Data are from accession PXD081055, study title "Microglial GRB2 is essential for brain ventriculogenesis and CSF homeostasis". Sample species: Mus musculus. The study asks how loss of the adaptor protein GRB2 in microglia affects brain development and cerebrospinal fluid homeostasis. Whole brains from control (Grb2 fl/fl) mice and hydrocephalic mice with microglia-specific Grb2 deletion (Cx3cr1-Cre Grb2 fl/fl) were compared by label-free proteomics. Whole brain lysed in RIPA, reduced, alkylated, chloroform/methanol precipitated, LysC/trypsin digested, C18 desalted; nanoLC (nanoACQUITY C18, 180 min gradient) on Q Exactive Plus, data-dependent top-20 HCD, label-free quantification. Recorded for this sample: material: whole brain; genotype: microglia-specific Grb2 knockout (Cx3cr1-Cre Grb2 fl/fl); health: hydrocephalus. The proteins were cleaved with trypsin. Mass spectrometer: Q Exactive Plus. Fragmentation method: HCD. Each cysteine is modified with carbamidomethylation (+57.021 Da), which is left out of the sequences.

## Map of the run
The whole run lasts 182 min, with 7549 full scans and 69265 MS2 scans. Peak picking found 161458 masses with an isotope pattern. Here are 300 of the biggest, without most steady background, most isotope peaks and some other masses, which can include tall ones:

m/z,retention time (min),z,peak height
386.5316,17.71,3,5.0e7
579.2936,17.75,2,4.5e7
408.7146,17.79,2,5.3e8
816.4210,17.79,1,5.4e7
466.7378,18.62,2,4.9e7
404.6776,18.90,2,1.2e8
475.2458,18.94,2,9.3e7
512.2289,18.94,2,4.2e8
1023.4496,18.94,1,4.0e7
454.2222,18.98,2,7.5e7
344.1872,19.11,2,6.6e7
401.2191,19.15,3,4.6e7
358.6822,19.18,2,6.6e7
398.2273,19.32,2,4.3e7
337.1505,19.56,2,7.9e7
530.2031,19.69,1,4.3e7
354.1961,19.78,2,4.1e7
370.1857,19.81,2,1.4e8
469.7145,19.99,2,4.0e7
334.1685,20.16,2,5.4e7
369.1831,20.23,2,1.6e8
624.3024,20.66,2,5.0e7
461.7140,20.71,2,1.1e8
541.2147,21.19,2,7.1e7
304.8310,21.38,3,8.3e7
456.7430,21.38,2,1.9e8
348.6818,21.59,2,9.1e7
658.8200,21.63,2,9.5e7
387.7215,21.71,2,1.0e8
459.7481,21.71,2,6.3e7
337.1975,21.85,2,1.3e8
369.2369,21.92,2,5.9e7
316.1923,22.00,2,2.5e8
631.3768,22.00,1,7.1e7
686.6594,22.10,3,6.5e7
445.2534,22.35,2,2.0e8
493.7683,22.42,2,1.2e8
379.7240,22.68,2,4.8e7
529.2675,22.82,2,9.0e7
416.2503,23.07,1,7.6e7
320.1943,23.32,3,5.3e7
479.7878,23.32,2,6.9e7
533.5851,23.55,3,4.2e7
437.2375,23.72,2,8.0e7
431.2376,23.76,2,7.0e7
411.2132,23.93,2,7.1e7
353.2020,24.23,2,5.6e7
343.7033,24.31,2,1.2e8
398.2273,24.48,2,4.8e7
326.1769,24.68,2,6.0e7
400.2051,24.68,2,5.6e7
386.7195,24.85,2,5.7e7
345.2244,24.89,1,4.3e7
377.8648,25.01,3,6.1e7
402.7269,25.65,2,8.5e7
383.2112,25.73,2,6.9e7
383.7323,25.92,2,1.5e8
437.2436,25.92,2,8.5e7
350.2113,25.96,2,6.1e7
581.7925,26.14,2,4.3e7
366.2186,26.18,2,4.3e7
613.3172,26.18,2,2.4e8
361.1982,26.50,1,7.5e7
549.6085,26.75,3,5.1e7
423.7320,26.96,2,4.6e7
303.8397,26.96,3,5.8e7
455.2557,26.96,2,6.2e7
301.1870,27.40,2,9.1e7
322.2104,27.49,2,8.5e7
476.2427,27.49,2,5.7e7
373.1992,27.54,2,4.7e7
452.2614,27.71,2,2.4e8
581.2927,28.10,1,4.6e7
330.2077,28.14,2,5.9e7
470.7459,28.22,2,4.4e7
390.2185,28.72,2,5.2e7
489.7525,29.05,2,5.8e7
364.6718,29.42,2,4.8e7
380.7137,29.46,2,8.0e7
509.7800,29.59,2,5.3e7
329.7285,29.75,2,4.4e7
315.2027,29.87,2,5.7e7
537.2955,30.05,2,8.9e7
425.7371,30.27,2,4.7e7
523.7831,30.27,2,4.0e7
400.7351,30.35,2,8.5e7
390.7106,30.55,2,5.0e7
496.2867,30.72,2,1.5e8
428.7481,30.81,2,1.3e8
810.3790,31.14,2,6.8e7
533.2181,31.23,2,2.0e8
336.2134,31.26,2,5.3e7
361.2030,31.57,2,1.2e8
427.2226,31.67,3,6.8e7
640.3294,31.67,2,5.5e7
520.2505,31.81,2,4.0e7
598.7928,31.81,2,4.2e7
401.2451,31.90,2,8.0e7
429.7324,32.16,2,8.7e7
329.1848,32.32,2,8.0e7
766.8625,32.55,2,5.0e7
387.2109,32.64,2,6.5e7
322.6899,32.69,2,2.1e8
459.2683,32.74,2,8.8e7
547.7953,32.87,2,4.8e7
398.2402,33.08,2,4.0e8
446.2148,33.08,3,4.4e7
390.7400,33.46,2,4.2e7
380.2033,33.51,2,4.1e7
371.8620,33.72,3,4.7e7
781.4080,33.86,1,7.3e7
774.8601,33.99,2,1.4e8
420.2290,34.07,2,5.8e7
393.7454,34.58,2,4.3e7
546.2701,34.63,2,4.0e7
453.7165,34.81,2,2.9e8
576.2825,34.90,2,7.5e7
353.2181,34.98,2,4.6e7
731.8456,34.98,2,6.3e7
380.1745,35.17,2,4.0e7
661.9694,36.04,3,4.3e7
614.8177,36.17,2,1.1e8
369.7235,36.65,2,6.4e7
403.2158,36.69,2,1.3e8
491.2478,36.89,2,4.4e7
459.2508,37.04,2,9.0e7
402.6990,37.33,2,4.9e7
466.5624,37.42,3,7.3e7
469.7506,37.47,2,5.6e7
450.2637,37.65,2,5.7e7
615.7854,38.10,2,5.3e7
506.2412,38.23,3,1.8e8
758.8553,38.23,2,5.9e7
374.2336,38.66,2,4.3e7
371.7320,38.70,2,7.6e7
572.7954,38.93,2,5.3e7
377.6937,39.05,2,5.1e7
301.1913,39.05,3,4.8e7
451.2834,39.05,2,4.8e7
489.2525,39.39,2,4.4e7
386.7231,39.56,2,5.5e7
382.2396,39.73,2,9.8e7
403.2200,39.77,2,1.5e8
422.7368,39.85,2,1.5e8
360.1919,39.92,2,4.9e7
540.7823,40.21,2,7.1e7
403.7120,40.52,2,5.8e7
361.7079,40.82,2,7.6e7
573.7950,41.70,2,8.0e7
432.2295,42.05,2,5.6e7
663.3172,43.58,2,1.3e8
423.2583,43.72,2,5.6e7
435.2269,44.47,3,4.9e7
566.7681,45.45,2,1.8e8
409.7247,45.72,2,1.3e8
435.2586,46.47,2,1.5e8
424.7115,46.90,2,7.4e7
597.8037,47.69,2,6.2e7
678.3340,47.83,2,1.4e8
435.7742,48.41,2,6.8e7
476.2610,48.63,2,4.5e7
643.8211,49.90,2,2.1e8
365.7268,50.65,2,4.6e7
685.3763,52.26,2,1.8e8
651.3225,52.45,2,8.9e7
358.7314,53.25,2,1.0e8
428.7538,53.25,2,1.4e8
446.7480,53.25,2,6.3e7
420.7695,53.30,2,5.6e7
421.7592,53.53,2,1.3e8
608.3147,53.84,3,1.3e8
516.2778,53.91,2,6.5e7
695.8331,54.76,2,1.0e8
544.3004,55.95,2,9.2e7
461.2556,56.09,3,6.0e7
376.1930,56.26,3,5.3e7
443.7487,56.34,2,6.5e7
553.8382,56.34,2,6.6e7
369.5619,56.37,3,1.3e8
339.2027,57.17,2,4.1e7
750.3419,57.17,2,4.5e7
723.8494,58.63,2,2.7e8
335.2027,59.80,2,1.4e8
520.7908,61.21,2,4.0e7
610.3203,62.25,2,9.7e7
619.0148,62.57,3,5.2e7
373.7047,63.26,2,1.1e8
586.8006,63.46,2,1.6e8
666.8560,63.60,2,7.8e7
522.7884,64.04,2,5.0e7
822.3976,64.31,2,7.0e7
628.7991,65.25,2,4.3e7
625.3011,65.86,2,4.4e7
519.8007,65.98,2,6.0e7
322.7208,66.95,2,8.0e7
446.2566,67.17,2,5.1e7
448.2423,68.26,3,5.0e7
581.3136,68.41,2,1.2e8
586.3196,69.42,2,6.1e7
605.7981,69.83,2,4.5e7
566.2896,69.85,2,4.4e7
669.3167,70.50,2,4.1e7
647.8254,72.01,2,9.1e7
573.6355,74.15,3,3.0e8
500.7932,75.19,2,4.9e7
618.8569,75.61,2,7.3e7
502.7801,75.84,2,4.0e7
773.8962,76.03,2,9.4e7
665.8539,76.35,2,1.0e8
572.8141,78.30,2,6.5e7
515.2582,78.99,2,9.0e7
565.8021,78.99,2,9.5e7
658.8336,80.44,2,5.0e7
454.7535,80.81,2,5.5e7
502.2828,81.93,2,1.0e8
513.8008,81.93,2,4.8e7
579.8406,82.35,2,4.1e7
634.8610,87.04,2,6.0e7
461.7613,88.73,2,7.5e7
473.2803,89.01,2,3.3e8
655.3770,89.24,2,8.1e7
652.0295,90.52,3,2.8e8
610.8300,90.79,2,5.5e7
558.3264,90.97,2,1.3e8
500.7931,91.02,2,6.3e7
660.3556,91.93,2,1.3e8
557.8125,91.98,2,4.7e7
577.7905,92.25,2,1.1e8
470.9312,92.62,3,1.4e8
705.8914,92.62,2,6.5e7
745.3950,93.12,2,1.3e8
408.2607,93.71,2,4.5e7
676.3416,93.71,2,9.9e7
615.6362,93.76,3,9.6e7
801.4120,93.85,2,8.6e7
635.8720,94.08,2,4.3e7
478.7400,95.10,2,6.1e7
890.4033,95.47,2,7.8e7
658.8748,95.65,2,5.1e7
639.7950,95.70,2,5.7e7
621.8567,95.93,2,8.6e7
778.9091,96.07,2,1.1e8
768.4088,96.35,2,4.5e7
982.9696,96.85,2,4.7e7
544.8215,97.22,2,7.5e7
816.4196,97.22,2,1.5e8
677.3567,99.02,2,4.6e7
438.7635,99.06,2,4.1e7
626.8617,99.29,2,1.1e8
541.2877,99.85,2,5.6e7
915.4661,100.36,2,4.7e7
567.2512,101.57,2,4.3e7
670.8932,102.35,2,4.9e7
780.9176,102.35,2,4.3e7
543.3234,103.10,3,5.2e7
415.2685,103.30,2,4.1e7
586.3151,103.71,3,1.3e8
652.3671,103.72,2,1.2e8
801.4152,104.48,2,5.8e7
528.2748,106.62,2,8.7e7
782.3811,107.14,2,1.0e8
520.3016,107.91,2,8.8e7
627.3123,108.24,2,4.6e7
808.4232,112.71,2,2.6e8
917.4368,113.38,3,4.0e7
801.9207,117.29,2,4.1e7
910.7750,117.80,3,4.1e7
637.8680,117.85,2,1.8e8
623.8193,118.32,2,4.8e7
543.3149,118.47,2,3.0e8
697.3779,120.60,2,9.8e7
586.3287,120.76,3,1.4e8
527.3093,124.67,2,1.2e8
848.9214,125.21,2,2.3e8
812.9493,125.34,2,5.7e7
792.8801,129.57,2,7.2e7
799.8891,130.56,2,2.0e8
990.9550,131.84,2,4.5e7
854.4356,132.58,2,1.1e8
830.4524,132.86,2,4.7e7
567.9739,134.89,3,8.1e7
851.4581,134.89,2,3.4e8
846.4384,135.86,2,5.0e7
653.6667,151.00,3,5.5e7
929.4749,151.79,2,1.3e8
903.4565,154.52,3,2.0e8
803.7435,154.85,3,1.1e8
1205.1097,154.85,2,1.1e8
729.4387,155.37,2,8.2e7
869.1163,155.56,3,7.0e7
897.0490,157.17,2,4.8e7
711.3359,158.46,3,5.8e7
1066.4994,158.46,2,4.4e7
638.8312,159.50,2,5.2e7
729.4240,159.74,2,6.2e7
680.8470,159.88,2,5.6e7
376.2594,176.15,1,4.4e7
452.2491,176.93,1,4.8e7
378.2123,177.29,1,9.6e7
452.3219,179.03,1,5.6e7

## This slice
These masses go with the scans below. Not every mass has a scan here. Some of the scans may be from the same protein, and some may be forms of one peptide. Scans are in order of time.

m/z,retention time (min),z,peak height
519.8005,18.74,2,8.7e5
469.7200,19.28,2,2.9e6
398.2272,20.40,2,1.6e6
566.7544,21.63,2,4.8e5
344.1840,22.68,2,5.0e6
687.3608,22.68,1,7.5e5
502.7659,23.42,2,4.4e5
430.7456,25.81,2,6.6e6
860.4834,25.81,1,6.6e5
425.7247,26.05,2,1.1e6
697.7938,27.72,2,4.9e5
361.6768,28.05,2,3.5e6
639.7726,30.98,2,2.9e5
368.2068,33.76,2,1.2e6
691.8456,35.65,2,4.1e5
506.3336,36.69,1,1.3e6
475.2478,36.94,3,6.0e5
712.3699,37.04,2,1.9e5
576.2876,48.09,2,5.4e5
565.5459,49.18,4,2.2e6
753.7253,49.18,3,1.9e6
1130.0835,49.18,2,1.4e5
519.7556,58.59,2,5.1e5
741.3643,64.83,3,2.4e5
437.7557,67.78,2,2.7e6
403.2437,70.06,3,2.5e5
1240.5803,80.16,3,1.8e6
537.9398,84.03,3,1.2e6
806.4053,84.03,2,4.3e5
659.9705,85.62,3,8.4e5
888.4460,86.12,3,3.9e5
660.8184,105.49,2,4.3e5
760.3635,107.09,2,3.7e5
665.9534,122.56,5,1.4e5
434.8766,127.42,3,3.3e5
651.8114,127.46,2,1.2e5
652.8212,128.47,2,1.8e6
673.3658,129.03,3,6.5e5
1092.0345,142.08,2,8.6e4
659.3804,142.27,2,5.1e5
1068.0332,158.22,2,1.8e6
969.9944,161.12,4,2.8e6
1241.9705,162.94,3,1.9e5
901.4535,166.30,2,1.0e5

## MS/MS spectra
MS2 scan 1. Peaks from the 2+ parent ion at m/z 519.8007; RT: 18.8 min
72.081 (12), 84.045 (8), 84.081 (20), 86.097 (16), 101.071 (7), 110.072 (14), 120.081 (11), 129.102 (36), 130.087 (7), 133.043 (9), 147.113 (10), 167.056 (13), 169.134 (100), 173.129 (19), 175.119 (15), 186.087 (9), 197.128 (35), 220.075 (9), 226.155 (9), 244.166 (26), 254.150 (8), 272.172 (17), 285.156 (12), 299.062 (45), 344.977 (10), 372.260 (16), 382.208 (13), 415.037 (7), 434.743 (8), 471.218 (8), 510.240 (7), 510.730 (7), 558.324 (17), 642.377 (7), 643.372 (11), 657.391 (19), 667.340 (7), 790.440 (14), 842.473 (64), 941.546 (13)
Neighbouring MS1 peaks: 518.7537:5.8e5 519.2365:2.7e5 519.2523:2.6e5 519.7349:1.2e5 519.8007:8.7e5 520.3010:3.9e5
Annotation: 147.113 y1 +K | 244.166 y2 +P | 372.260 y3 +K | 558.324 y5 +AD | 657.391 y6 +V | 842.473 y8 +GQ | 941.546 y9 +V | 197.128 b2 +PV | 254.150 b3 +G | 382.208 b4 +Q | 667.340 b7 +VAD | 129.102 y1-H2O | 130.087 y1-NH3 | 169.134 a2 | 226.155 a3 | 186.087 internal-GQ | 285.156 internal-VGQ | 72.081 imm V | 84.045 imm Q-NH3 | 84.081 imm K-NH3 | 101.071 imm Q
Best candidate: PVGQVADKPK (confidence 99%)

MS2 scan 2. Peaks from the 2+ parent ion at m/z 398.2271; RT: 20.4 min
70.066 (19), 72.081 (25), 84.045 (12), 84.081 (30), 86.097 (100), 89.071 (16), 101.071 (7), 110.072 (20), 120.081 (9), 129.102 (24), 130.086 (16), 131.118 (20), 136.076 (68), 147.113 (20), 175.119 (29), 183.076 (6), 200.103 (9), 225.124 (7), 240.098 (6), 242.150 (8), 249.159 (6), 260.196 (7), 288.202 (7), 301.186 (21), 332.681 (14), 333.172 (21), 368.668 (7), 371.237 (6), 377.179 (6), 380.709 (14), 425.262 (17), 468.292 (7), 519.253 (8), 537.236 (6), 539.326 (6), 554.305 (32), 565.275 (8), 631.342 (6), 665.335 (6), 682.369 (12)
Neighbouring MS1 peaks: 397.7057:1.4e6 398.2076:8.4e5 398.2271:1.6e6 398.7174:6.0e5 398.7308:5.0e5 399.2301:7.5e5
Annotation: 175.119 y1 +R | 371.237 y3 +PV | 468.292 y4 +P | 539.326 y5 +A | 240.098 b2-NH3 | 101.071 a1 | 70.066 imm P | 72.081 imm V | 84.045 imm Q-NH3
Best candidate: QQAPPVR (confidence 75%)

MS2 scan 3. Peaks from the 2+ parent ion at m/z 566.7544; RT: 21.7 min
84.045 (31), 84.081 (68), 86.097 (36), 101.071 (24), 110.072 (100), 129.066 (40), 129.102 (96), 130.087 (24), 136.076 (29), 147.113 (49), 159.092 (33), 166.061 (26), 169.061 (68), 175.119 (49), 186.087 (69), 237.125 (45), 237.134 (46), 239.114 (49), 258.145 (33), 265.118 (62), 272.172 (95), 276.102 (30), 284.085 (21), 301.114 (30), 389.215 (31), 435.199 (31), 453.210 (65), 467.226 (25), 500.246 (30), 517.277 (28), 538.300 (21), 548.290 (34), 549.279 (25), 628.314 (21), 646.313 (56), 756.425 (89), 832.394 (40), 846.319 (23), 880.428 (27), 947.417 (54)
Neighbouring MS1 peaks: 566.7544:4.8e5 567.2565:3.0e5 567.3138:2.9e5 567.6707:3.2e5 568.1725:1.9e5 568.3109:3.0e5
Annotation: 147.113 y1 +K | 389.215 y3 +NQ | 517.277 y4 +Q | 646.313 y5 +E | 832.394 y6 +W | 947.417 y7 +D | 186.087 b2 +GQ | 301.114 b3 +D | 129.102 y1-H2O | 130.087 y1-NH3 | 258.145 y2-NH3 | 500.246 y4-NH3 | 169.061 b2-NH3 | 284.085 b3-NH3 | 84.045 imm E-H2O | 84.081 imm K-NH3 | 101.071 imm Q | 159.092 imm W
Best candidate: GQDWEQNQK (confidence 99%)

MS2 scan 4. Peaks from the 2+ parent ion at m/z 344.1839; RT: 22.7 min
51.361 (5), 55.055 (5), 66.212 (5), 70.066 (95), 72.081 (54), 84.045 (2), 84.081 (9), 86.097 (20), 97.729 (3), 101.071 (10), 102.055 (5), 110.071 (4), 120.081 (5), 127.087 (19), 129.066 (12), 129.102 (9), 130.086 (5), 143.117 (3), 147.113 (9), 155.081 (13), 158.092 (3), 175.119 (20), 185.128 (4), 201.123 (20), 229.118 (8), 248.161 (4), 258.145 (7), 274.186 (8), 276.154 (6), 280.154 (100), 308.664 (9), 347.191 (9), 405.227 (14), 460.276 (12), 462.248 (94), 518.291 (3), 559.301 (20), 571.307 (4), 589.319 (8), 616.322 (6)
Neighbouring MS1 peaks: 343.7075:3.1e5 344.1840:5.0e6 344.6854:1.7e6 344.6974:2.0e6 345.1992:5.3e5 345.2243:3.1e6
Annotation: 175.119 y1 +R | 274.186 y2 +V | 405.227 y3 +M | 462.248 y4 +G | 559.301 y5 +P | 280.154 y5 2+ | 616.322 y6 +G | 308.664 y6 2+ | 129.066 b2 +AG | 158.092 y1-NH3 | 101.071 a2 | 127.087 internal-GP-CO | 155.081 internal-GP | 70.066 imm P | 72.081 imm V
Best candidate: AGPGMVR (confidence 99%)

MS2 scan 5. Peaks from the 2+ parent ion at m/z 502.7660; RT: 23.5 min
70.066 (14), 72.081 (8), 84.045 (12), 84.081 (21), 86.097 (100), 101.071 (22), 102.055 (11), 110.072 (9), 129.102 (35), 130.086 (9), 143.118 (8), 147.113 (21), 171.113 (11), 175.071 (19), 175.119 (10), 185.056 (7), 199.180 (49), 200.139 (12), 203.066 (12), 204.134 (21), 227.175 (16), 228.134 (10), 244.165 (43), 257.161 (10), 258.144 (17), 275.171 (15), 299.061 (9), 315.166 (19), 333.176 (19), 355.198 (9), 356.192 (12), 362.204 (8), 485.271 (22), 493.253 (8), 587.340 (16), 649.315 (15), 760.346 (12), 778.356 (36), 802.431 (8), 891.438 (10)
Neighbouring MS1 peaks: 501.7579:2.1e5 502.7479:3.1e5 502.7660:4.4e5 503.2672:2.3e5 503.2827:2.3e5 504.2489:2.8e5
Annotation: 147.113 y1 +K | 362.204 y3 +TN | 649.315 y6 +GTE | 778.356 y7 +E | 891.438 y8 +L | 227.175 b2 +IL | 129.102 y1-H2O | 130.086 y1-NH3 | 760.346 y7-H2O | 199.180 a2 | 84.045 imm E-H2O | 84.081 imm K-NH3 | 86.097 imm L/I | 102.055 imm E
Best candidate: ILEGTETNK (confidence 99%)

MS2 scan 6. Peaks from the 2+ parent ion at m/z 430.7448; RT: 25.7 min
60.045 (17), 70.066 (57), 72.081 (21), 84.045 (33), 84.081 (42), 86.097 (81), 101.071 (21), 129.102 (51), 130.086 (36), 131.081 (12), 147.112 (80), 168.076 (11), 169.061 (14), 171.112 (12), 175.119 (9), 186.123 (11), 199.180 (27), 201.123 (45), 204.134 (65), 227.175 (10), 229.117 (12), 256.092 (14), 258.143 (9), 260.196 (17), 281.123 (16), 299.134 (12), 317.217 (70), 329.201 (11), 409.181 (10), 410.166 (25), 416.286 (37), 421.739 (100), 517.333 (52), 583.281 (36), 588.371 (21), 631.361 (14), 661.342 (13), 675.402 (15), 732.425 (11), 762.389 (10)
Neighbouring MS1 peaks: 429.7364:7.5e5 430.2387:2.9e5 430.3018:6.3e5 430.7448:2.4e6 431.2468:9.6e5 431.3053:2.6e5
Annotation: 147.112 y1 +K | 260.196 y2 +L | 317.217 y3 +G | 416.286 y4 +V | 517.333 y5 +T | 588.371 y6 +A | 675.402 y7 +S | 732.425 y8 +G | 129.102 y1-H2O | 130.086 y1-NH3 | 329.201 y7-H2O 2+ | 168.076 b2-H2O | 169.061 b2-NH3 | 256.092 b3-NH3 | 583.281 b7-H2O | 101.071 a1 | 421.739 precursor-H2O 2+ | 171.112 internal-GL | 201.123 internal-TV | 258.143 internal-TVG | 60.045 imm S | 72.081 imm V | 84.045 imm Q-NH3 | 84.081 imm K-NH3 | 86.097 imm L/I
Best candidate: QGSATVGLK (confidence 99%)

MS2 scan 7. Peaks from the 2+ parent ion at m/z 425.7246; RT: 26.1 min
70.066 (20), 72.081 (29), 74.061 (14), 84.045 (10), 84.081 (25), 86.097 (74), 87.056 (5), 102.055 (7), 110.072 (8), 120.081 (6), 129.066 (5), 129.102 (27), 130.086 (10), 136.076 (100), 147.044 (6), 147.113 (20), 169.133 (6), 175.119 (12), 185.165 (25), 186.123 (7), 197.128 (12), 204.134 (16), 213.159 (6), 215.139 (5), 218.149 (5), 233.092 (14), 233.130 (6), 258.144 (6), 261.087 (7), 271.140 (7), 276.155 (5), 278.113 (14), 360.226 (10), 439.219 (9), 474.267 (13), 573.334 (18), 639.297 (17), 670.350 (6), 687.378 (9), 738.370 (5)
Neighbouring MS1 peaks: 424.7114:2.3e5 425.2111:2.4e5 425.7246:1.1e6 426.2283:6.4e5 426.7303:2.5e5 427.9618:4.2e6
Annotation: 147.113 y1 +K | 204.134 y2 +G | 360.226 y4 +GV | 474.267 y5 +N | 573.334 y6 +V | 687.378 y7 +N | 278.113 b2 +YN | 129.102 y1-H2O | 130.086 y1-NH3 | 186.123 y2-H2O | 670.350 y7-NH3 | 261.087 b2-NH3 | 271.140 internal-VNG | 72.081 imm V | 84.081 imm K-NH3 | 87.056 imm N | 136.076 imm Y
Best candidate: YNVNGVGK (confidence 99%)

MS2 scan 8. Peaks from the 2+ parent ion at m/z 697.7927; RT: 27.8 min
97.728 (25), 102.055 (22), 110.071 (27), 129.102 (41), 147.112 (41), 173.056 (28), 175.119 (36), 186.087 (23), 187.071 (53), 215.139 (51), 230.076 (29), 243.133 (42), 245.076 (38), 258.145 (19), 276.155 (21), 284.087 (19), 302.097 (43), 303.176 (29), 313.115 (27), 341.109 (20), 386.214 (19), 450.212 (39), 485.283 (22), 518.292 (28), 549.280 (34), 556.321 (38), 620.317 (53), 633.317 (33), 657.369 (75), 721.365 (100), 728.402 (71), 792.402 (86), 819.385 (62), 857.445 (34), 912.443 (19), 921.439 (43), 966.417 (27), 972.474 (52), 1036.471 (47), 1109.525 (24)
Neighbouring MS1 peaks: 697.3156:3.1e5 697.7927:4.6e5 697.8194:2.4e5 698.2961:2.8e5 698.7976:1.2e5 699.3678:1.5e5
Annotation: 175.119 y1 +R | 303.176 y3 +GA | 450.212 y4 +M(+15.99) | 549.280 y5 +V | 620.317 y6 +A | 721.365 y7 +T | 792.402 y8 +A | 921.439 y9 +E | 1036.471 y10 +D | 173.056 b2 +GD | 230.076 b3 +G | 386.214 y4-CH4SO | 485.283 y5-CH4SO | 556.321 y6-CH4SO | 657.369 y7-CH4SO | 728.402 y8-CH4SO | 857.445 y9-CH4SO | 972.474 y10-CH4SO | 341.109 b4-H2O | 284.087 internal-DGE-H2O | 302.097 internal-DGE | 102.055 imm E
Best candidate: GDGEDEATAVM(+15.99)GAR (confidence 99%)

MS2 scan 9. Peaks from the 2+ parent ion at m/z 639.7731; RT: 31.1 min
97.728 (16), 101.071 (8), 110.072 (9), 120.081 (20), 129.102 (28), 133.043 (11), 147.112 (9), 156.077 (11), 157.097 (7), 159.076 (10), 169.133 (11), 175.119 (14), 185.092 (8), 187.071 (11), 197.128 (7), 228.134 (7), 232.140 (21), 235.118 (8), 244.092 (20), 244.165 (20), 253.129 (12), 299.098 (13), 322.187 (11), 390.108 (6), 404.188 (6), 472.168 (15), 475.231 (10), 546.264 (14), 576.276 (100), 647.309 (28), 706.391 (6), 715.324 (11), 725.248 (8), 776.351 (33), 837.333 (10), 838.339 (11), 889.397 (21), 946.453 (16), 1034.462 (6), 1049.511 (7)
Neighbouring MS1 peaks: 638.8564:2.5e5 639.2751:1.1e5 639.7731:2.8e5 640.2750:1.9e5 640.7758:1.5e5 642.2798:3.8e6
Annotation: 175.119 y1 +R | 232.140 y2 +G | 404.188 y4 +GN(+0.98) | 546.264 y6 +AA | 647.309 y7 +T | 776.351 y8 +E | 946.453 y10 +GL | 390.108 b4 | 244.092 internal-AGN(+0.98) | 133.043 imm C(cam)
Best candidate: DGCGLETAAGN(+0.98)GR (confidence 98%)

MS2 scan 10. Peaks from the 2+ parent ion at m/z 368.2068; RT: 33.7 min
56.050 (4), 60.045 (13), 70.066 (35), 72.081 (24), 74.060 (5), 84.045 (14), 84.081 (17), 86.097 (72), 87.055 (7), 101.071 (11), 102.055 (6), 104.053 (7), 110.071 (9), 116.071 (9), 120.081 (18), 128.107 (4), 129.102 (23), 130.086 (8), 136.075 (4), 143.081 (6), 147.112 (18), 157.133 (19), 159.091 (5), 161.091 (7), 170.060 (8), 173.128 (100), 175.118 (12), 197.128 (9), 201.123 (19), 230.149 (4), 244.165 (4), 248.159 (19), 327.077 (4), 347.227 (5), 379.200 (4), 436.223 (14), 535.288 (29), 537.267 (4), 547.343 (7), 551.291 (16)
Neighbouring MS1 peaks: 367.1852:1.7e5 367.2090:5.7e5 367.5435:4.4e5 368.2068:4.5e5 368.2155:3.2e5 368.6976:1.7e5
Annotation: 147.112 y1 +K | 248.159 y2 +T | 379.200 y3 +M | 436.223 y4 +G | 535.288 y5 +V | 201.123 b2 +SI | 129.102 y1-H2O | 130.086 y1-NH3 | 230.149 y2-H2O | 60.045 a1 | 173.128 a2 | 72.081 imm V | 74.060 imm T | 84.081 imm K-NH3 | 86.097 imm L/I | 104.053 imm M
Best candidate: SIVGMTK (confidence 99%)

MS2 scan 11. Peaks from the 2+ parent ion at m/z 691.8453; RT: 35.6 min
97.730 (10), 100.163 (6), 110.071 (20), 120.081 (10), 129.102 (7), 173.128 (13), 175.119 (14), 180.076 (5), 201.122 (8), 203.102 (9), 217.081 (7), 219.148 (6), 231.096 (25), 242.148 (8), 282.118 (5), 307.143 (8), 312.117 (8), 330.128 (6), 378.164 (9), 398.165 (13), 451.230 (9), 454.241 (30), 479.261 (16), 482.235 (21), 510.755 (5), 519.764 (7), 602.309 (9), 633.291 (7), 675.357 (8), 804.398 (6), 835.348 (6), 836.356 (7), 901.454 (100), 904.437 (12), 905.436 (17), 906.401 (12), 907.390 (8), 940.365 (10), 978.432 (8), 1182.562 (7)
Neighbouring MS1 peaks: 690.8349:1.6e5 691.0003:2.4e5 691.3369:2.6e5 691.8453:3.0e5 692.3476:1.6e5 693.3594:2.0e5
Annotation: 175.119 y1 +R | 675.357 y6 | 804.398 y7 +E | 901.454 y8 +P | 451.230 y8 2+ | 519.764 y9 2+ +H | 1182.562 y11 +SG | 201.122 b2 +SL | 482.235 b5 +SGH | 510.755 y9-H2O 2+ | 173.128 a2 | 454.241 a5 | 282.118 internal-SGH | 110.071 imm H
Best candidate: SLSGHPEAAQMVR (confidence 99%)

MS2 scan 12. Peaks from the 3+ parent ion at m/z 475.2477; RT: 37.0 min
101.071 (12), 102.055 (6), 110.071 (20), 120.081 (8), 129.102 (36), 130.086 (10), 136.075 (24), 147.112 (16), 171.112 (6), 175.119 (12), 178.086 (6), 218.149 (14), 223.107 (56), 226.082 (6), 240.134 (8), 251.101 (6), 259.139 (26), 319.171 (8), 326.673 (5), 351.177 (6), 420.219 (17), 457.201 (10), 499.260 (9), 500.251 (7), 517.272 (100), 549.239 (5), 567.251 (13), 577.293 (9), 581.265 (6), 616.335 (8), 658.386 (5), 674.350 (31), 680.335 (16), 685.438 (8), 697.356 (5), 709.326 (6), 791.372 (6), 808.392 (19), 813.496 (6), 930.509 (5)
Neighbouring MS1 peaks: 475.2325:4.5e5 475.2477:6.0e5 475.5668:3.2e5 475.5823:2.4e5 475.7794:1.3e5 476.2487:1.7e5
Annotation: 175.119 y1 +R | 319.171 y3 +SG | 420.219 y4 +T | 517.272 y5 +P | 259.139 y5 2+ | 616.335 y6 +V | 351.177 b3 +VNH | 567.251 b5 +SE | 680.335 b6 +L | 808.392 b7 +Q | 499.260 y5-H2O | 500.251 y5-NH3 | 549.239 b5-H2O | 791.372 b7-NH3 | 101.071 imm Q | 102.055 imm E | 110.071 imm H
Best candidate: VNHSELQVPTSGR (confidence 99%)

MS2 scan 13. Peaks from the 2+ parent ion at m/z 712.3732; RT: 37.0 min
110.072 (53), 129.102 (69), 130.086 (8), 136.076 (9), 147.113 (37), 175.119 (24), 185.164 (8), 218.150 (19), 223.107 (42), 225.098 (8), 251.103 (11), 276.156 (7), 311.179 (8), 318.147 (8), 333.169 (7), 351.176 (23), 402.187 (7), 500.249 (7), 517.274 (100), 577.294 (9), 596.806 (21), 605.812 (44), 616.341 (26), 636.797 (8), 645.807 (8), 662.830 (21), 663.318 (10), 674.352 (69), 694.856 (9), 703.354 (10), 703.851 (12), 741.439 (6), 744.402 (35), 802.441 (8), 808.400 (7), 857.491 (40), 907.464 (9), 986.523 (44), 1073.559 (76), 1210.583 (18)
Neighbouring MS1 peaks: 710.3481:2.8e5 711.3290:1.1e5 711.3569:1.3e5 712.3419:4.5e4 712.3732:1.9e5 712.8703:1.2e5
The same neutral mass as scan 12, at another charge and at about the same time. The peaks in common include that scan's b3, b7, y1, y5 and y6.
Annotation: 175.119 y1 +R | 517.274 y5 | 616.341 y6 +V | 744.402 y7 +Q | 857.491 y8 +L | 986.523 y9 +E | 1073.559 y10 +S | 605.812 y11 2+ +H | 662.830 y12 2+ +N | 351.176 b3 +VNH | 808.400 b7 | 907.464 b8 +V | 596.806 b11 2+ +PTS | 500.249 y5-NH3 | 333.169 b3-H2O | 663.318 b6-NH3 | 703.354 precursor-H2O 2+ | 703.851 precursor-NH3 2+ | 225.098 internal-HS | 110.072 imm H
Best candidate: VNHSELQVPTSGR (confidence 90%)

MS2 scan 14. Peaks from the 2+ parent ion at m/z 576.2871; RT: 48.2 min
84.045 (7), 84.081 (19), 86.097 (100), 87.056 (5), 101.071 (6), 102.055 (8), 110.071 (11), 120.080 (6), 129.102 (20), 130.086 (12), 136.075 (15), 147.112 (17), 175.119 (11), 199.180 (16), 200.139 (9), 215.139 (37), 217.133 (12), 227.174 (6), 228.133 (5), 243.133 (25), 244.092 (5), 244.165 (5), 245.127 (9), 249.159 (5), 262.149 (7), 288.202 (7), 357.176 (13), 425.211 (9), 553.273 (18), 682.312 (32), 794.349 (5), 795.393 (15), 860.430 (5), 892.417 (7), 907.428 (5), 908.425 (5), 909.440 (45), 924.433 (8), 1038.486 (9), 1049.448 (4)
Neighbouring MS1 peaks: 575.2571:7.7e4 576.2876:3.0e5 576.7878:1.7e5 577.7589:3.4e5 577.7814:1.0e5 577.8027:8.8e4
Annotation: 175.119 y1 +R | 262.149 y2 +S | 425.211 y3 +Y | 553.273 y4 +Q | 682.312 y5 +E | 795.393 y6 +L | 909.440 y7 +N | 1038.486 y8 +E | 243.133 b2 +LE | 357.176 b3 +N | 245.127 y2-NH3 | 892.417 y7-NH3 | 215.139 a2 | 200.139 internal-NL-CO | 228.133 internal-NL | 244.092 internal-EN | 84.045 imm E-H2O | 86.097 imm L/I | 87.056 imm N | 101.071 imm Q | 102.055 imm E | 136.075 imm Y
Best candidate: LENLEQYSR (confidence 99%)

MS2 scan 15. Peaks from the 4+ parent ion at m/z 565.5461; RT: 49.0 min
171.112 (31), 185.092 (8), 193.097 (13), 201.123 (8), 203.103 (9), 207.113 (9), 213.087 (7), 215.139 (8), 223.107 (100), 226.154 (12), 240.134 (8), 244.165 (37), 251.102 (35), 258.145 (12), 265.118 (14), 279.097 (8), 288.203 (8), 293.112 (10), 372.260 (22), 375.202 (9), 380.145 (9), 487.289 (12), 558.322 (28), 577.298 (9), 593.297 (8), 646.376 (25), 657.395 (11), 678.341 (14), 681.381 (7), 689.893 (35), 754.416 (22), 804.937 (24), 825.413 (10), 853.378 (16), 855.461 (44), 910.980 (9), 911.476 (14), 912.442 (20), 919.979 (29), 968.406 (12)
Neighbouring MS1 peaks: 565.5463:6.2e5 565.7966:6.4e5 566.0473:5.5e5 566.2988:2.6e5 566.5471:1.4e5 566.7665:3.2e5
Relative to scan 1, the neutral mass is about 1220.57 Da heavier. Recurring here: that scan's y2, y3, y5 and y6.
Annotation: 244.165 y2 +PK | 372.260 y3 +K | 487.289 y4 +D | 558.322 y5 +A | 657.395 y6 +V | 646.376 y12 2+ | 689.893 y13 2+ +S | 754.416 y14 2+ +E | 804.937 y15 2+ +T | 855.461 y16 2+ +T | 919.979 y17 2+ +E | 171.112 b2 +GL | 258.145 b3 +S | 968.406 b9 | 226.154 y2-H2O | 681.381 y13-NH3 2+ | 910.980 y17-H2O 2+ | 911.476 y17-NH3 2+ | 240.134 b3-H2O | 185.092 internal-SP | 201.123 internal-LS | 203.103 internal-TT | 223.107 internal-SY-CO | 251.102 internal-SY | 265.118 internal-YE-CO | 293.112 internal-YE | 380.145 internal-SYE
Best candidate: GLSYETTESPRPVGQVADKPK (confidence 99%)

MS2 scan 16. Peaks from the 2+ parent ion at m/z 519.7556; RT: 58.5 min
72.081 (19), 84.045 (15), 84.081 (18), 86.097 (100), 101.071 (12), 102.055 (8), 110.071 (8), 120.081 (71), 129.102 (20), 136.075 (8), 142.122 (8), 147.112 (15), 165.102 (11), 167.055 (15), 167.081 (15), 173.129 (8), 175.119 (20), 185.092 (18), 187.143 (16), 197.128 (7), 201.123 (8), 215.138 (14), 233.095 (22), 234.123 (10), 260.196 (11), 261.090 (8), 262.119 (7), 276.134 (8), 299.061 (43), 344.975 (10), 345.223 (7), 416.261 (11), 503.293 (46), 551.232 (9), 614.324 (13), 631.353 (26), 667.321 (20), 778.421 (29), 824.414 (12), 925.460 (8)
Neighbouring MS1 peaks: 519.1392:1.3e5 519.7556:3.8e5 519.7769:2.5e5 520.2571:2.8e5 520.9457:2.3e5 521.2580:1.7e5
Annotation: 175.119 y1 +R | 345.223 y3 +GI | 416.261 y4 +A | 503.293 y5 +S | 631.353 y6 +Q | 778.421 y7 +F | 261.090 b2 +EM | 614.324 y6-NH3 | 102.055 a1 | 233.095 a2 | 276.134 internal-FQ | 84.045 imm E-H2O | 86.097 imm L/I | 101.071 imm Q | 120.081 imm F
Best candidate: EMFQSAGIR (confidence 99%)

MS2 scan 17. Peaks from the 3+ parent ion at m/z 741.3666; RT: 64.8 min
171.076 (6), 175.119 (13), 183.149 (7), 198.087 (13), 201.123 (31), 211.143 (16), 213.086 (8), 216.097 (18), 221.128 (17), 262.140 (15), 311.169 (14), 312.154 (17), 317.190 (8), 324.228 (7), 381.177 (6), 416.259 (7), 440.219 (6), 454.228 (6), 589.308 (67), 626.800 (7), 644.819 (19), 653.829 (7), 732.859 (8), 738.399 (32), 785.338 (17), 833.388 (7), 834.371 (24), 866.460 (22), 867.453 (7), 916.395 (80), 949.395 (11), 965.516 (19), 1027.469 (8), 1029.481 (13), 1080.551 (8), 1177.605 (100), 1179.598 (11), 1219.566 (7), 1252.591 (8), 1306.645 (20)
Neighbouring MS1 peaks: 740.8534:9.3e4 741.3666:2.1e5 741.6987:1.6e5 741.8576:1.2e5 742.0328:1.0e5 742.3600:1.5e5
Annotation: 175.119 y1 +R | 317.190 y3 +AA | 416.259 y4 +V | 738.399 y7 +GHQ | 866.460 y8 +Q | 965.516 y9 +V | 1080.551 y10 +D | 1177.605 y11 +P | 589.308 y11 2+ | 1306.645 y12 +E | 653.829 y12 2+ | 216.097 b2 +QS | 644.819 y12-H2O 2+ | 198.087 b2-H2O | 311.169 b3-H2O | 312.154 b3-NH3 | 785.338 b8-H2O | 1027.469 b10-H2O | 201.123 internal-SL | 213.086 internal-PD | 454.228 internal-NLEP
Best candidate: QSLSSADNLEPDVQGHQVAAR (confidence 99%)

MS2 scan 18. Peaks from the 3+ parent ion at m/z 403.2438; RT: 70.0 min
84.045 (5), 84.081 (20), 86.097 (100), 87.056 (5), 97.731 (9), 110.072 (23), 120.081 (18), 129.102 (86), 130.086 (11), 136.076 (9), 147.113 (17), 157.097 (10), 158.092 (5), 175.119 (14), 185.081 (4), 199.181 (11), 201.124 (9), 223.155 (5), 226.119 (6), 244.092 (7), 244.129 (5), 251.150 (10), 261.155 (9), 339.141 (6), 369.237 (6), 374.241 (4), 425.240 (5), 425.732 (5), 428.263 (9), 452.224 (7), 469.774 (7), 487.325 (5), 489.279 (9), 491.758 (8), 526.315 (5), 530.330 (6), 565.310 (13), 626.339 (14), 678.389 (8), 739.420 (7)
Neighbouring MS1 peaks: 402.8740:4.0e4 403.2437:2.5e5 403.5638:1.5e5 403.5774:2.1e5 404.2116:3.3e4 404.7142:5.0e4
Annotation: 147.113 y1 +K | 261.155 y2 +N | 374.241 y3 +I | 469.774 y8 2+ | 526.315 y9 2+ +L | 157.097 b2 +GV | 130.086 y1-NH3 | 244.129 y2-NH3 | 129.102 a2 | 223.155 internal-HI-CO | 251.150 internal-HI | 84.045 imm E-H2O | 84.081 imm K-NH3 | 86.097 imm L/I | 87.056 imm N | 110.072 imm H
Best candidate: GVLKAVEHINK (confidence 99%)

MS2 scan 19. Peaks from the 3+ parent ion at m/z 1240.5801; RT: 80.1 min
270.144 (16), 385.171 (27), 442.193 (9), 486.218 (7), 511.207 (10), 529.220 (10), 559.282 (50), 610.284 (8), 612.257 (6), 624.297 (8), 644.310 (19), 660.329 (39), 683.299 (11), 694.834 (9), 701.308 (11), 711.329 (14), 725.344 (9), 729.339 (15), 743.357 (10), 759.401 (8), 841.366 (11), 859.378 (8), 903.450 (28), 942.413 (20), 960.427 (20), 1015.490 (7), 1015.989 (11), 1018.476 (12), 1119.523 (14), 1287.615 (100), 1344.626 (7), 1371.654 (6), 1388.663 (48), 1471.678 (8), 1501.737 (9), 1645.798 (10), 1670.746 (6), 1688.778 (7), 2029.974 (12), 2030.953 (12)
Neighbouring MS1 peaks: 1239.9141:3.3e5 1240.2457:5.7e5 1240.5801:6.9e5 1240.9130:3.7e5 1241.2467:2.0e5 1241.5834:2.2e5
Annotation: no ion series assigned
Best candidate: unknown

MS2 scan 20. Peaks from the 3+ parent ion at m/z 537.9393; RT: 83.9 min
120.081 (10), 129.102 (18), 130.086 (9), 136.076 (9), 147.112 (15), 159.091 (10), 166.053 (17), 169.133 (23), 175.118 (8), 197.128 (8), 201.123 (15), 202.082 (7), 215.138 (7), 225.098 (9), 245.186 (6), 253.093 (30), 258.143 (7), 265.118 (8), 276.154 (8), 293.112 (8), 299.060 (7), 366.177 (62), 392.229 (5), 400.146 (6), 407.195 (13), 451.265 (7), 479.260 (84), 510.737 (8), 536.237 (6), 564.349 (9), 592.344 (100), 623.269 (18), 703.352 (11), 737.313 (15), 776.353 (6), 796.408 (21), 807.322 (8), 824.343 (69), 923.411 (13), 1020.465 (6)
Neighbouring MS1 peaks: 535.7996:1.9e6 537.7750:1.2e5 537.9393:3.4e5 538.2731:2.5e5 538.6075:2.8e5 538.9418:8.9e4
Annotation: 147.112 y1 +K | 276.154 y2 +E | 407.195 y3 +M | 536.237 y4 +E | 623.269 y5 +S | 737.313 y6 +N | 824.343 y7 +S | 923.411 y8 +V | 1020.465 y9 +P | 510.737 y9 2+ | 253.093 b2 +DH | 366.177 b3 +L | 479.260 b4 +L | 592.344 b5 +I | 129.102 y1-H2O | 130.086 y1-NH3 | 258.143 y2-H2O | 807.322 y7-NH3 | 225.098 a2 | 451.265 a4 | 564.349 a5 | 169.133 internal-PV-CO | 197.128 internal-PV | 202.082 internal-SN
Best candidate: DHLLIPVSNSEMEK (confidence 99%)

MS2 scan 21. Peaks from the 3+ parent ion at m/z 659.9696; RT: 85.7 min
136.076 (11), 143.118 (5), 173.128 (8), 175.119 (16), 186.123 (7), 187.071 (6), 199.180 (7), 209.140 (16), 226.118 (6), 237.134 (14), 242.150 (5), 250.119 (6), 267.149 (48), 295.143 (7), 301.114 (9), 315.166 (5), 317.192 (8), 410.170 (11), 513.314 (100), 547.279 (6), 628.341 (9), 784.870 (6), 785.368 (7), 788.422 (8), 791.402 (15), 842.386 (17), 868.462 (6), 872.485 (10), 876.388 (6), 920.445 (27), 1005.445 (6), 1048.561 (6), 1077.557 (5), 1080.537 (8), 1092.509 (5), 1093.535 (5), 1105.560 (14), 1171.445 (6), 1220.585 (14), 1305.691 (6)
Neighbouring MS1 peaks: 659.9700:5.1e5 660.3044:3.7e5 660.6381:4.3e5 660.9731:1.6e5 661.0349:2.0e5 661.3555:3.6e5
Annotation: 175.119 y1 +R | 317.192 y3 +AA | 513.314 y5 +PV | 628.341 y6 +D | 791.402 y7 +Y | 920.445 y8 +E | 1105.560 y10 +GK | 1220.585 y11 +D | 784.870 y14 2+ +ANY | 842.386 y15 2+ +D | 295.143 b2 +FF | 410.170 b3 +D | 267.149 a2 | 186.123 internal-GK | 187.071 internal-DA | 242.150 internal-VAA | 301.114 internal-DAN | 315.166 internal-GKE | 136.076 imm Y | 785.368 y14 2+ isotope
Best candidate: FFDANYDGKEYDPVAAR (confidence 99%)

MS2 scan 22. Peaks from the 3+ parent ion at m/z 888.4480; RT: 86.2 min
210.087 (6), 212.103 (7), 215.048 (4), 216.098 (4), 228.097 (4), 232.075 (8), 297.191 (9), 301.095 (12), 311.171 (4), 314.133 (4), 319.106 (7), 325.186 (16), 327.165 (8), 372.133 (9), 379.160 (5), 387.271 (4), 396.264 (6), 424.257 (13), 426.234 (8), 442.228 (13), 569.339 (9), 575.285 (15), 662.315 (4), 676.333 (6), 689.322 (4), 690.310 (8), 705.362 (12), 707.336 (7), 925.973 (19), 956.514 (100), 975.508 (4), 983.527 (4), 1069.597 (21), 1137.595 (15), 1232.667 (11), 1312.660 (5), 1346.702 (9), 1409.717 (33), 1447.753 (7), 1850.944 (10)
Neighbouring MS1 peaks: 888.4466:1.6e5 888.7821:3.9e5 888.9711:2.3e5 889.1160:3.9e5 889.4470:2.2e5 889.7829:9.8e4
Annotation: 569.339 y5 | 983.527 y9 | 1312.660 y12 +PTM | 1409.717 y13 +P | 705.362 y13 2+ | 1850.944 y17 | 925.973 y17 2+ | 975.508 y18 2+ +V | 1137.595 y22 2+ | 232.075 b2 +AC | 319.106 b3 +S | 676.333 b14 2+ | 301.095 b3-H2O | 372.133 b4-H2O | 212.103 internal-PGG | 314.133 internal-PSE | 325.186 internal-PGGL | 424.257 internal-KPPT | 426.234 internal-QPSI | 442.228 internal-PSEK
Best candidate: ACSAPGGLVPSEKPPTMSQAQPSIPR (confidence 90%)

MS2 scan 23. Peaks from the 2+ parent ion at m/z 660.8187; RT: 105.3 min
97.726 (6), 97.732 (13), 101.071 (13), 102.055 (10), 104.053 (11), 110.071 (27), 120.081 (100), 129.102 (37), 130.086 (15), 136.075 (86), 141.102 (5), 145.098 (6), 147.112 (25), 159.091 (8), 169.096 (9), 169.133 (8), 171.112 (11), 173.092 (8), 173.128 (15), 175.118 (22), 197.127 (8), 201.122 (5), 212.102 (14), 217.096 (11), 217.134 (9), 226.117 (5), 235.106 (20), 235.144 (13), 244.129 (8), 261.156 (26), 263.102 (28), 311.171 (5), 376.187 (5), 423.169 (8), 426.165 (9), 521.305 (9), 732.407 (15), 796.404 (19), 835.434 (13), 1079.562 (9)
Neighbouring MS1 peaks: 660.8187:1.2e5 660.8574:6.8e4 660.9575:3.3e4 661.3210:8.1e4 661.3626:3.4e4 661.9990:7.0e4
Annotation: 147.112 y1 +K | 261.156 y2 +N | 521.305 y4 +FL | 796.404 y6 +M(+15.99)Q | 263.102 b2 +FD | 426.165 b3 +Y | 129.102 y1-H2O | 130.086 y1-NH3 | 244.129 y2-NH3 | 732.407 y6-CH4SO | 235.106 a2 | 423.169 internal-M(+15.99)QF | 101.071 imm Q | 104.053 imm M | 120.081 imm F | 136.075 imm Y
Best candidate: FDYVM(+15.99)QFLNK (confidence 99%)

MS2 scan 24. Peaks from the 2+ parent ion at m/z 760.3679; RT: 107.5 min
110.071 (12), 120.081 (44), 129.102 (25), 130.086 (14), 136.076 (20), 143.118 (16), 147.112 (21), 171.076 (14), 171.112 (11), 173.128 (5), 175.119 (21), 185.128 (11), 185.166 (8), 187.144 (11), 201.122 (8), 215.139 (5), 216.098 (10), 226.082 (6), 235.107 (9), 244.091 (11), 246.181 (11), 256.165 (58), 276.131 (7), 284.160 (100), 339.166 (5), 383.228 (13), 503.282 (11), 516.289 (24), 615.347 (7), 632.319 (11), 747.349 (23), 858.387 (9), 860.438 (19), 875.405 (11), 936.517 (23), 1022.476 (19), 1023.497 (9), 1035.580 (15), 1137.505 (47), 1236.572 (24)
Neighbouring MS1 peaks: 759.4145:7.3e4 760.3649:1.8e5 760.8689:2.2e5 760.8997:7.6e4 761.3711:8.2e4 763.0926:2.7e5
Annotation: 147.112 y1 +K | 246.181 y2 +V | 503.282 y4 +EQ | 632.319 y5 +E | 747.349 y6 +D | 875.405 y7 +Q | 1022.476 y8 +F | 1137.505 y9 +D | 1236.572 y10 +V | 171.076 b2 +(+42.01)-AG | 284.160 b3 +L | 383.228 b4 +V | 129.102 y1-H2O | 130.086 y1-NH3 | 858.387 y7-NH3 | 256.165 a3 | 143.118 internal-GL-CO | 171.112 internal-GL | 216.098 internal-QD-CO | 244.091 internal-QD | 276.131 internal-FQ | 120.081 imm F
Best candidate: (+42.01)-AGLVDFQDEEQVK (confidence 99%)

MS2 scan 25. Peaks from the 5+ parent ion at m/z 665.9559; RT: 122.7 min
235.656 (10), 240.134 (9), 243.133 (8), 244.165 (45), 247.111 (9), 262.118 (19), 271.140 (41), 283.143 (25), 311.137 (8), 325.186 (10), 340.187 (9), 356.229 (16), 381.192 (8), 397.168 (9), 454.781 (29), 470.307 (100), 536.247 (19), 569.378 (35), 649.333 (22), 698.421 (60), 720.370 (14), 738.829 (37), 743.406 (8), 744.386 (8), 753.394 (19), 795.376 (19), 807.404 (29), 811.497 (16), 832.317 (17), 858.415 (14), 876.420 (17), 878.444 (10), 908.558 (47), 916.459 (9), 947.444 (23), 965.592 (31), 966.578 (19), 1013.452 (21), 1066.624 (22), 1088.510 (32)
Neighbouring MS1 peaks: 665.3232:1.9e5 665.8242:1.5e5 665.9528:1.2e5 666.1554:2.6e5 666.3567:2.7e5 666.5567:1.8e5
Annotation: 470.307 y4 | 235.656 y4 2+ | 569.378 y5 +V | 698.421 y6 +E | 811.497 y7 +I | 908.558 y8 +P | 454.781 y8 2+ | 965.592 y9 +G | 1066.624 y10 +T | 271.140 b3 +GVN | 876.420 b10 | 356.229 y3-NH3 | 858.415 b10-H2O | 243.133 internal-IE | 325.186 internal-PQV | 340.187 internal-PIE
Best candidate: GVNIGGAGSYIYEKPQTEAPQVTGPIEVPVVR (confidence 90%)

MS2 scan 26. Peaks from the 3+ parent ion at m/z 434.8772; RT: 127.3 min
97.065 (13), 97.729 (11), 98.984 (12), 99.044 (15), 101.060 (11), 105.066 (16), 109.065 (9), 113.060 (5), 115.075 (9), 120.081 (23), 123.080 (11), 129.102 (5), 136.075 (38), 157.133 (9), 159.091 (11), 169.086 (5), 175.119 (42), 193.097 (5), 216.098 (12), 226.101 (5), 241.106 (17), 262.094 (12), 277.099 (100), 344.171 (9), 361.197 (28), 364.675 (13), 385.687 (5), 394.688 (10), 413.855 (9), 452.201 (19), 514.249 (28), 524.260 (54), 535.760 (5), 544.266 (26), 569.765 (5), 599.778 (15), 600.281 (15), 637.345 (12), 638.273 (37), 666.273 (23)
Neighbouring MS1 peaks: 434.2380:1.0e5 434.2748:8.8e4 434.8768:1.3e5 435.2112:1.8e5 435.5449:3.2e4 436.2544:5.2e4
Annotation: 175.119 y1 +R | 361.197 y2 +W | 524.260 y3 +Y | 637.345 y4 +L | 452.201 y6 2+ +D(+37.95)L | 544.266 y8 2+ +AI | 216.098 b2 +SQ | 666.273 b6 | 344.171 y2-NH3 | 599.778 y9-NH3 2+ | 136.075 imm Y | 159.091 imm W | 600.281 y9-NH3 2+ isotope
Best candidate: SQAIDLLYWR, carrying a calcium ion in place of two protons (+37.947 Da) at an undetermined site (confidence 90%)

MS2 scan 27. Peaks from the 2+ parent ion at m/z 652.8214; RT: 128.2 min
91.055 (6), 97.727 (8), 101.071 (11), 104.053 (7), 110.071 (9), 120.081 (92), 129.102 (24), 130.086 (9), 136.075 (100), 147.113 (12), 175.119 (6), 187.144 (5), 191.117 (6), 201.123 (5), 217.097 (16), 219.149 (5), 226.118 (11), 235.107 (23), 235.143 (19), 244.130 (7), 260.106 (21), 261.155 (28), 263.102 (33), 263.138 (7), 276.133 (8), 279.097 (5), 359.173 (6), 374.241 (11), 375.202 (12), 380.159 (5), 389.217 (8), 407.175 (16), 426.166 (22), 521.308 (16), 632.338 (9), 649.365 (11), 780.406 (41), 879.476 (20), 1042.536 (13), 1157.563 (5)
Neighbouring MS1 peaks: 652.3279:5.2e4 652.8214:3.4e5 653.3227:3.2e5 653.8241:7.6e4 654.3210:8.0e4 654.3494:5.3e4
Compared with scan 23, this peptide measures about 15.99 Da lighter. The peaks in common include that scan's b2, b3, y1, y2 and y4. Moved by the same mass: scan 23's y6 to 780.406.
Annotation: 147.113 y1 +K | 261.155 y2 +N | 374.241 y3 +L | 521.308 y4 +F | 649.365 y5 +Q | 780.406 y6 +M | 879.476 y7 +V | 1042.536 y8 +Y | 1157.563 y9 +D | 263.102 b2 +FD | 426.166 b3 +Y | 129.102 y1-H2O | 130.086 y1-NH3 | 244.130 y2-NH3 | 632.338 y5-NH3 | 235.107 a2 | 235.143 internal-YV-CO | 260.106 internal-MQ | 263.138 internal-YV | 276.133 internal-QF | 279.097 internal-DY | 359.173 internal-VMQ | 375.202 internal-FLN | 389.217 internal-QFL | 407.175 internal-MQF | 101.071 imm Q | 104.053 imm M | 120.081 imm F | 136.075 imm Y
Best candidate: FDYVMQFLNK (confidence 99%)

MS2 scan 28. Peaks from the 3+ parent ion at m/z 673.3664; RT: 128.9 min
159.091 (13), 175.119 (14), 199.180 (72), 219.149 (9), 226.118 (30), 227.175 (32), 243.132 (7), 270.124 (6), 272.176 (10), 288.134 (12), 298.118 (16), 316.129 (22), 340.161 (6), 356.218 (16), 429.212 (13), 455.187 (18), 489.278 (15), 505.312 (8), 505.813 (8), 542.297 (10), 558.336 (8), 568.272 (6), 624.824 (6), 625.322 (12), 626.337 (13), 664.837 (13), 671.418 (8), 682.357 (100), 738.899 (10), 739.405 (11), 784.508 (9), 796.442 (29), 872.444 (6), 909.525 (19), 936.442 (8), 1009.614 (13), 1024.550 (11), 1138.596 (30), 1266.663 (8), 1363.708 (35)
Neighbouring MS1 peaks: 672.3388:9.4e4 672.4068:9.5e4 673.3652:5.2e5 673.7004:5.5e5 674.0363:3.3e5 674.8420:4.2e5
Annotation: 175.119 y1 +R | 489.278 y4 +SNI | 626.337 y5 +H | 796.442 y7 +LG | 909.525 y8 +L | 1024.550 y9 +D | 1138.596 y10 +N | 1266.663 y11 +Q | 1363.708 y12 +P | 682.357 y12 2+ | 738.899 y13 2+ +L | 227.175 b2 +LI | 356.218 b3 +E | 542.297 b4 +W | 624.824 y11-H2O 2+ | 625.322 y11-NH3 2+ | 199.180 a2 | 226.118 internal-PQ | 243.132 internal-IE | 288.134 internal-EW-CO | 298.118 internal-EW-H2O | 316.129 internal-EW | 340.161 internal-PQN | 429.212 internal-IEW | 455.187 internal-PQND | 568.272 internal-PQNDL | 159.091 imm W | 739.405 y13 2+ isotope
Best candidate: LIEWLPQNDLLGHSNIR (confidence 99%)
Probable second peptide in the scan: TSFPQILGQVVR [z=2] - 558.336 y5 | 671.418 y6 | 784.508 y7 | 1009.614 y9

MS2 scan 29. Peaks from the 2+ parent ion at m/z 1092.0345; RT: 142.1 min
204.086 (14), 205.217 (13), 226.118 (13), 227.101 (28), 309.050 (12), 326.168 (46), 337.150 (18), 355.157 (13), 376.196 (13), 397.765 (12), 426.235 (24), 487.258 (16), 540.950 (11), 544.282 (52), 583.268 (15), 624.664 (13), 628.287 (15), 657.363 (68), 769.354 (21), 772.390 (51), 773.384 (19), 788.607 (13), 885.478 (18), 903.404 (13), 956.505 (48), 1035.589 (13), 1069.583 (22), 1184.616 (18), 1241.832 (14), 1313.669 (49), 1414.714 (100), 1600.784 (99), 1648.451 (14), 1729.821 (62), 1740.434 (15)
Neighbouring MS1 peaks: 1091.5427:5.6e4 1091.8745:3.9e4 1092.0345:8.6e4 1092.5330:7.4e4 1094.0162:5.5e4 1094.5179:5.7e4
Annotation: 487.258 y4 | 544.282 y5 +G | 657.363 y6 +L | 772.390 y7 +D | 885.478 y8 +L | 956.505 y9 +A | 1069.583 y10 +L | 1184.616 y11 +D | 1313.669 y12 +E | 1414.714 y13 +T | 1600.784 y14 +W | 1729.821 y15 +E | 226.118 b3 +AGP | 355.157 b4 +E | 583.268 b6 +VE | 769.354 b7 +W | 337.150 b4-H2O | 227.101 internal-PE | 326.168 internal-PEV
Best candidate: AGPEVEWTEDLALDLGPQSR (confidence 99%)

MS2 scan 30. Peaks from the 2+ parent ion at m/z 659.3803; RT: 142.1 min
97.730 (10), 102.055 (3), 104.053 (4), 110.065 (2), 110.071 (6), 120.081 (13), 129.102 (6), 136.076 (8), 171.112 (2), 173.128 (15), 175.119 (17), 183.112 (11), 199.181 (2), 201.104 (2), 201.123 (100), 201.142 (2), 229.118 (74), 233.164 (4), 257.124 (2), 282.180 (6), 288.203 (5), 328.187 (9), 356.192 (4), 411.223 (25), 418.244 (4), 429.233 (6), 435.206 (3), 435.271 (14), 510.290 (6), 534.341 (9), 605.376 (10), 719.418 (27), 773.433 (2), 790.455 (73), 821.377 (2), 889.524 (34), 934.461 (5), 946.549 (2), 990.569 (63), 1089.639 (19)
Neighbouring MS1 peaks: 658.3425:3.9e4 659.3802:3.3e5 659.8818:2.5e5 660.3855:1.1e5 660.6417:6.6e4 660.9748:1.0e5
Annotation: 175.119 y1 +R | 288.203 y2 +L | 435.271 y3 +F | 534.341 y4 +V | 605.376 y5 +A | 719.418 y6 +N | 790.455 y7 +A | 889.524 y8 +V | 990.569 y9 +T | 1089.639 y10 +V | 229.118 b2 +DI | 328.187 b3 +V | 429.233 b4 +T | 418.244 y3-NH3 | 773.433 y7-NH3 | 411.223 b4-H2O | 510.290 b5-H2O | 201.123 a2 | 171.112 internal-VA | 257.124 internal-ANA | 356.192 internal-VANA | 120.081 imm F
Best candidate: DIVTVANAVFLR (confidence 99%)

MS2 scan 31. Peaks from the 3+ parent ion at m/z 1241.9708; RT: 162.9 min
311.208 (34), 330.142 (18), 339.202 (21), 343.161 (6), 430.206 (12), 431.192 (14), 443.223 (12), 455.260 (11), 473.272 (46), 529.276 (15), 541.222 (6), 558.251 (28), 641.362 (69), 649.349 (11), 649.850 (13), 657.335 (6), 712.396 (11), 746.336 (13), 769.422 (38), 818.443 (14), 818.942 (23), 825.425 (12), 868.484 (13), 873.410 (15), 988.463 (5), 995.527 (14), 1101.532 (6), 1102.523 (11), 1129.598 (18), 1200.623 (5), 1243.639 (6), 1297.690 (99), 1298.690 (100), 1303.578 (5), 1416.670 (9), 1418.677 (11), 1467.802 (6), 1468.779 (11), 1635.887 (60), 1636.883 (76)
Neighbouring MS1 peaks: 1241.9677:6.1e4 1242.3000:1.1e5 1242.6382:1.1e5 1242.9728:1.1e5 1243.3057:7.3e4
Annotation: 473.272 y4 | 641.362 y6 +PA | 712.396 y7 +A | 769.422 y8 +G | 868.484 y9 +V | 1129.598 y12 +GGF | 1200.623 y13 +A | 1297.690 y14 +P | 649.349 y14 2+ | 1467.802 y16 +GL | 1635.887 y18 +PA | 818.443 y18 2+ | 330.142 b3 +SQN | 443.223 b4 +L | 558.251 b5 +D | 873.410 b8 +PFA | 1101.532 b10 +DL | 1303.578 b12 +SD | 1416.670 b13 +L | 455.260 y4-H2O | 541.222 b5-NH3 | 339.202 internal-GLPA | 343.161 internal-NLD | 430.206 internal-PAGGF | 431.192 internal-DPFA | 529.276 internal-PAGGFV | 649.850 y14 2+ isotope | 818.942 y18 2+ isotope | 1298.690 y14 isotope | 1636.883 y18 isotope
Best candidate: SQNLDPFADLSDLSSSLQGLPAGLPAGGFVGAPAPTQK (confidence 90%)

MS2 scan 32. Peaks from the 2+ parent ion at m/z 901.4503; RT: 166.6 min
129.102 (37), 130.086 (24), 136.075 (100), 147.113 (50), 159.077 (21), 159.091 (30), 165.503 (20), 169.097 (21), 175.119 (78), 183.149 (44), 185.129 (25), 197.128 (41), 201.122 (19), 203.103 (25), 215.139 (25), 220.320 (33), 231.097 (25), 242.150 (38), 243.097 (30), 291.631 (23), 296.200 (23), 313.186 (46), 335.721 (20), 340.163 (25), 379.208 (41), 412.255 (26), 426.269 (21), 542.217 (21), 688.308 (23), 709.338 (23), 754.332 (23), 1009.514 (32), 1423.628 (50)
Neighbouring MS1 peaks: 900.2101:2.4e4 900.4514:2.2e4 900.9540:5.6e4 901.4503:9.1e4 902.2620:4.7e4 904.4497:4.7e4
Annotation: no ion series assigned
Best candidate: no reliable match

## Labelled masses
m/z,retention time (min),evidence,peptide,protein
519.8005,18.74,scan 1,PVGQVADKPK,Rtn1
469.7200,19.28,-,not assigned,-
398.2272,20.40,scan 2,QQAPPVR (uncertain),"Dpysl2, if the peptide is right"
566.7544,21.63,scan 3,GQDWEQNQK,Nit1
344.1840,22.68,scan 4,AGPGMVR,Mapre1
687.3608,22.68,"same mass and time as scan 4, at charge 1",AGPGMVR,Mapre1
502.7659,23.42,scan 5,ILEGTETNK,Mrps22
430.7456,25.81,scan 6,QGSATVGLK,Psma1
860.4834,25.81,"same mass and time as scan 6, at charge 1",QGSATVGLK,Psma1
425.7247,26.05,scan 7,YNVNGVGK,Serpine2
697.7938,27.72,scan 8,GDGEDEATAVM(+15.99)GAR,Rtn1
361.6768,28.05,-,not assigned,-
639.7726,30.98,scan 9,DGCGLETAAGN(+0.98)GR,Vbp1
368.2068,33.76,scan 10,SIVGMTK,Snx2
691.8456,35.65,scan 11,SLSGHPEAAQMVR,Ckap5
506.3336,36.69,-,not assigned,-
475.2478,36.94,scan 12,VNHSELQVPTSGR,Vac14
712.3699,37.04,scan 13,VNHSELQVPTSGR,Vac14
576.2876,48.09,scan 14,LENLEQYSR,Nptx1
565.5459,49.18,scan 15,GLSYETTESPRPVGQVADKPK,Rtn1
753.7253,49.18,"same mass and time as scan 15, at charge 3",GLSYETTESPRPVGQVADKPK,Rtn1
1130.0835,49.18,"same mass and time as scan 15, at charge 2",GLSYETTESPRPVGQVADKPK,Rtn1
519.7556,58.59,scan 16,EMFQSAGIR,Trnt1
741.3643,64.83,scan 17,QSLSSADNLEPDVQGHQVAAR,Arfgef2
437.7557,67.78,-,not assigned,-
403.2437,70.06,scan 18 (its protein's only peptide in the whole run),GVLKAVEHINK,Eno3 (rests on one peptide)
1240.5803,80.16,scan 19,not assigned,-
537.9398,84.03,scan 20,DHLLIPVSNSEMEK,Ddah1
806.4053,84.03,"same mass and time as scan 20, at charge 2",DHLLIPVSNSEMEK,Ddah1
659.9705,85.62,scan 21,FFDANYDGKEYDPVAAR,Mapre1
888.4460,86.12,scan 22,ACSAPGGLVPSEKPPTMSQAQPSIPR,C2cd2l
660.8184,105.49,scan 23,FDYVM(+15.99)QFLNK,Gls
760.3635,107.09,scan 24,(+42.01)-AGLVDFQDEEQVK,Coa7
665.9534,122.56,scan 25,GVNIGGAGSYIYEKPQTEAPQVTGPIEVPVVR,Crip2
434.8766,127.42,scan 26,SQAIDLLYWR with a calcium ion in place of two protons (+37.947 Da); the site is not settled,a variant or close relative of Rtn1
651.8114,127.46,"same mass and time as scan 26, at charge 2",SQAIDLLYWR + a calcium ion in place of two protons (+37.947 Da) (site open),a variant or close relative of Rtn1
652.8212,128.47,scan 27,FDYVMQFLNK,Gls
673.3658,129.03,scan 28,LIEWLPQNDLLGHSNIR,Ugt8
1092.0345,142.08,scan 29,AGPEVEWTEDLALDLGPQSR,C2cd2l
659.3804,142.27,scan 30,DIVTVANAVFLR,Serpine2
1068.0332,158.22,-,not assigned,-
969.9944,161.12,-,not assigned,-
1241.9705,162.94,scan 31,SQNLDPFADLSDLSSSLQGLPAGLPAGGFVGAPAPTQK,Gak
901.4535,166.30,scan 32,not assigned,-

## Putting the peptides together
- Scans 1, 8, 15 and 26: 4 peptides of Reticulon-1 (Rtn1, Q8K0T0) or of its close relatives.
- Scans 4 and 21: 2 peptides of Microtubule-associated protein RP/EB family member 1 (Mapre1, Q61166). These scans cover residues 114-130 and 175-181 of its 268 residues.
- Scans 7 and 30: 2 peptides of Glia-derived nexin (Serpine2, Q07235). These scans cover residues 83-90 and 106-117 of its 397 residues.
- Scans 22 and 29: 2 peptides of Phospholipid transfer protein C2CD2L (C2cd2l, Q80X80). These scans cover residues 259-284 and 328-347 of its 706 residues.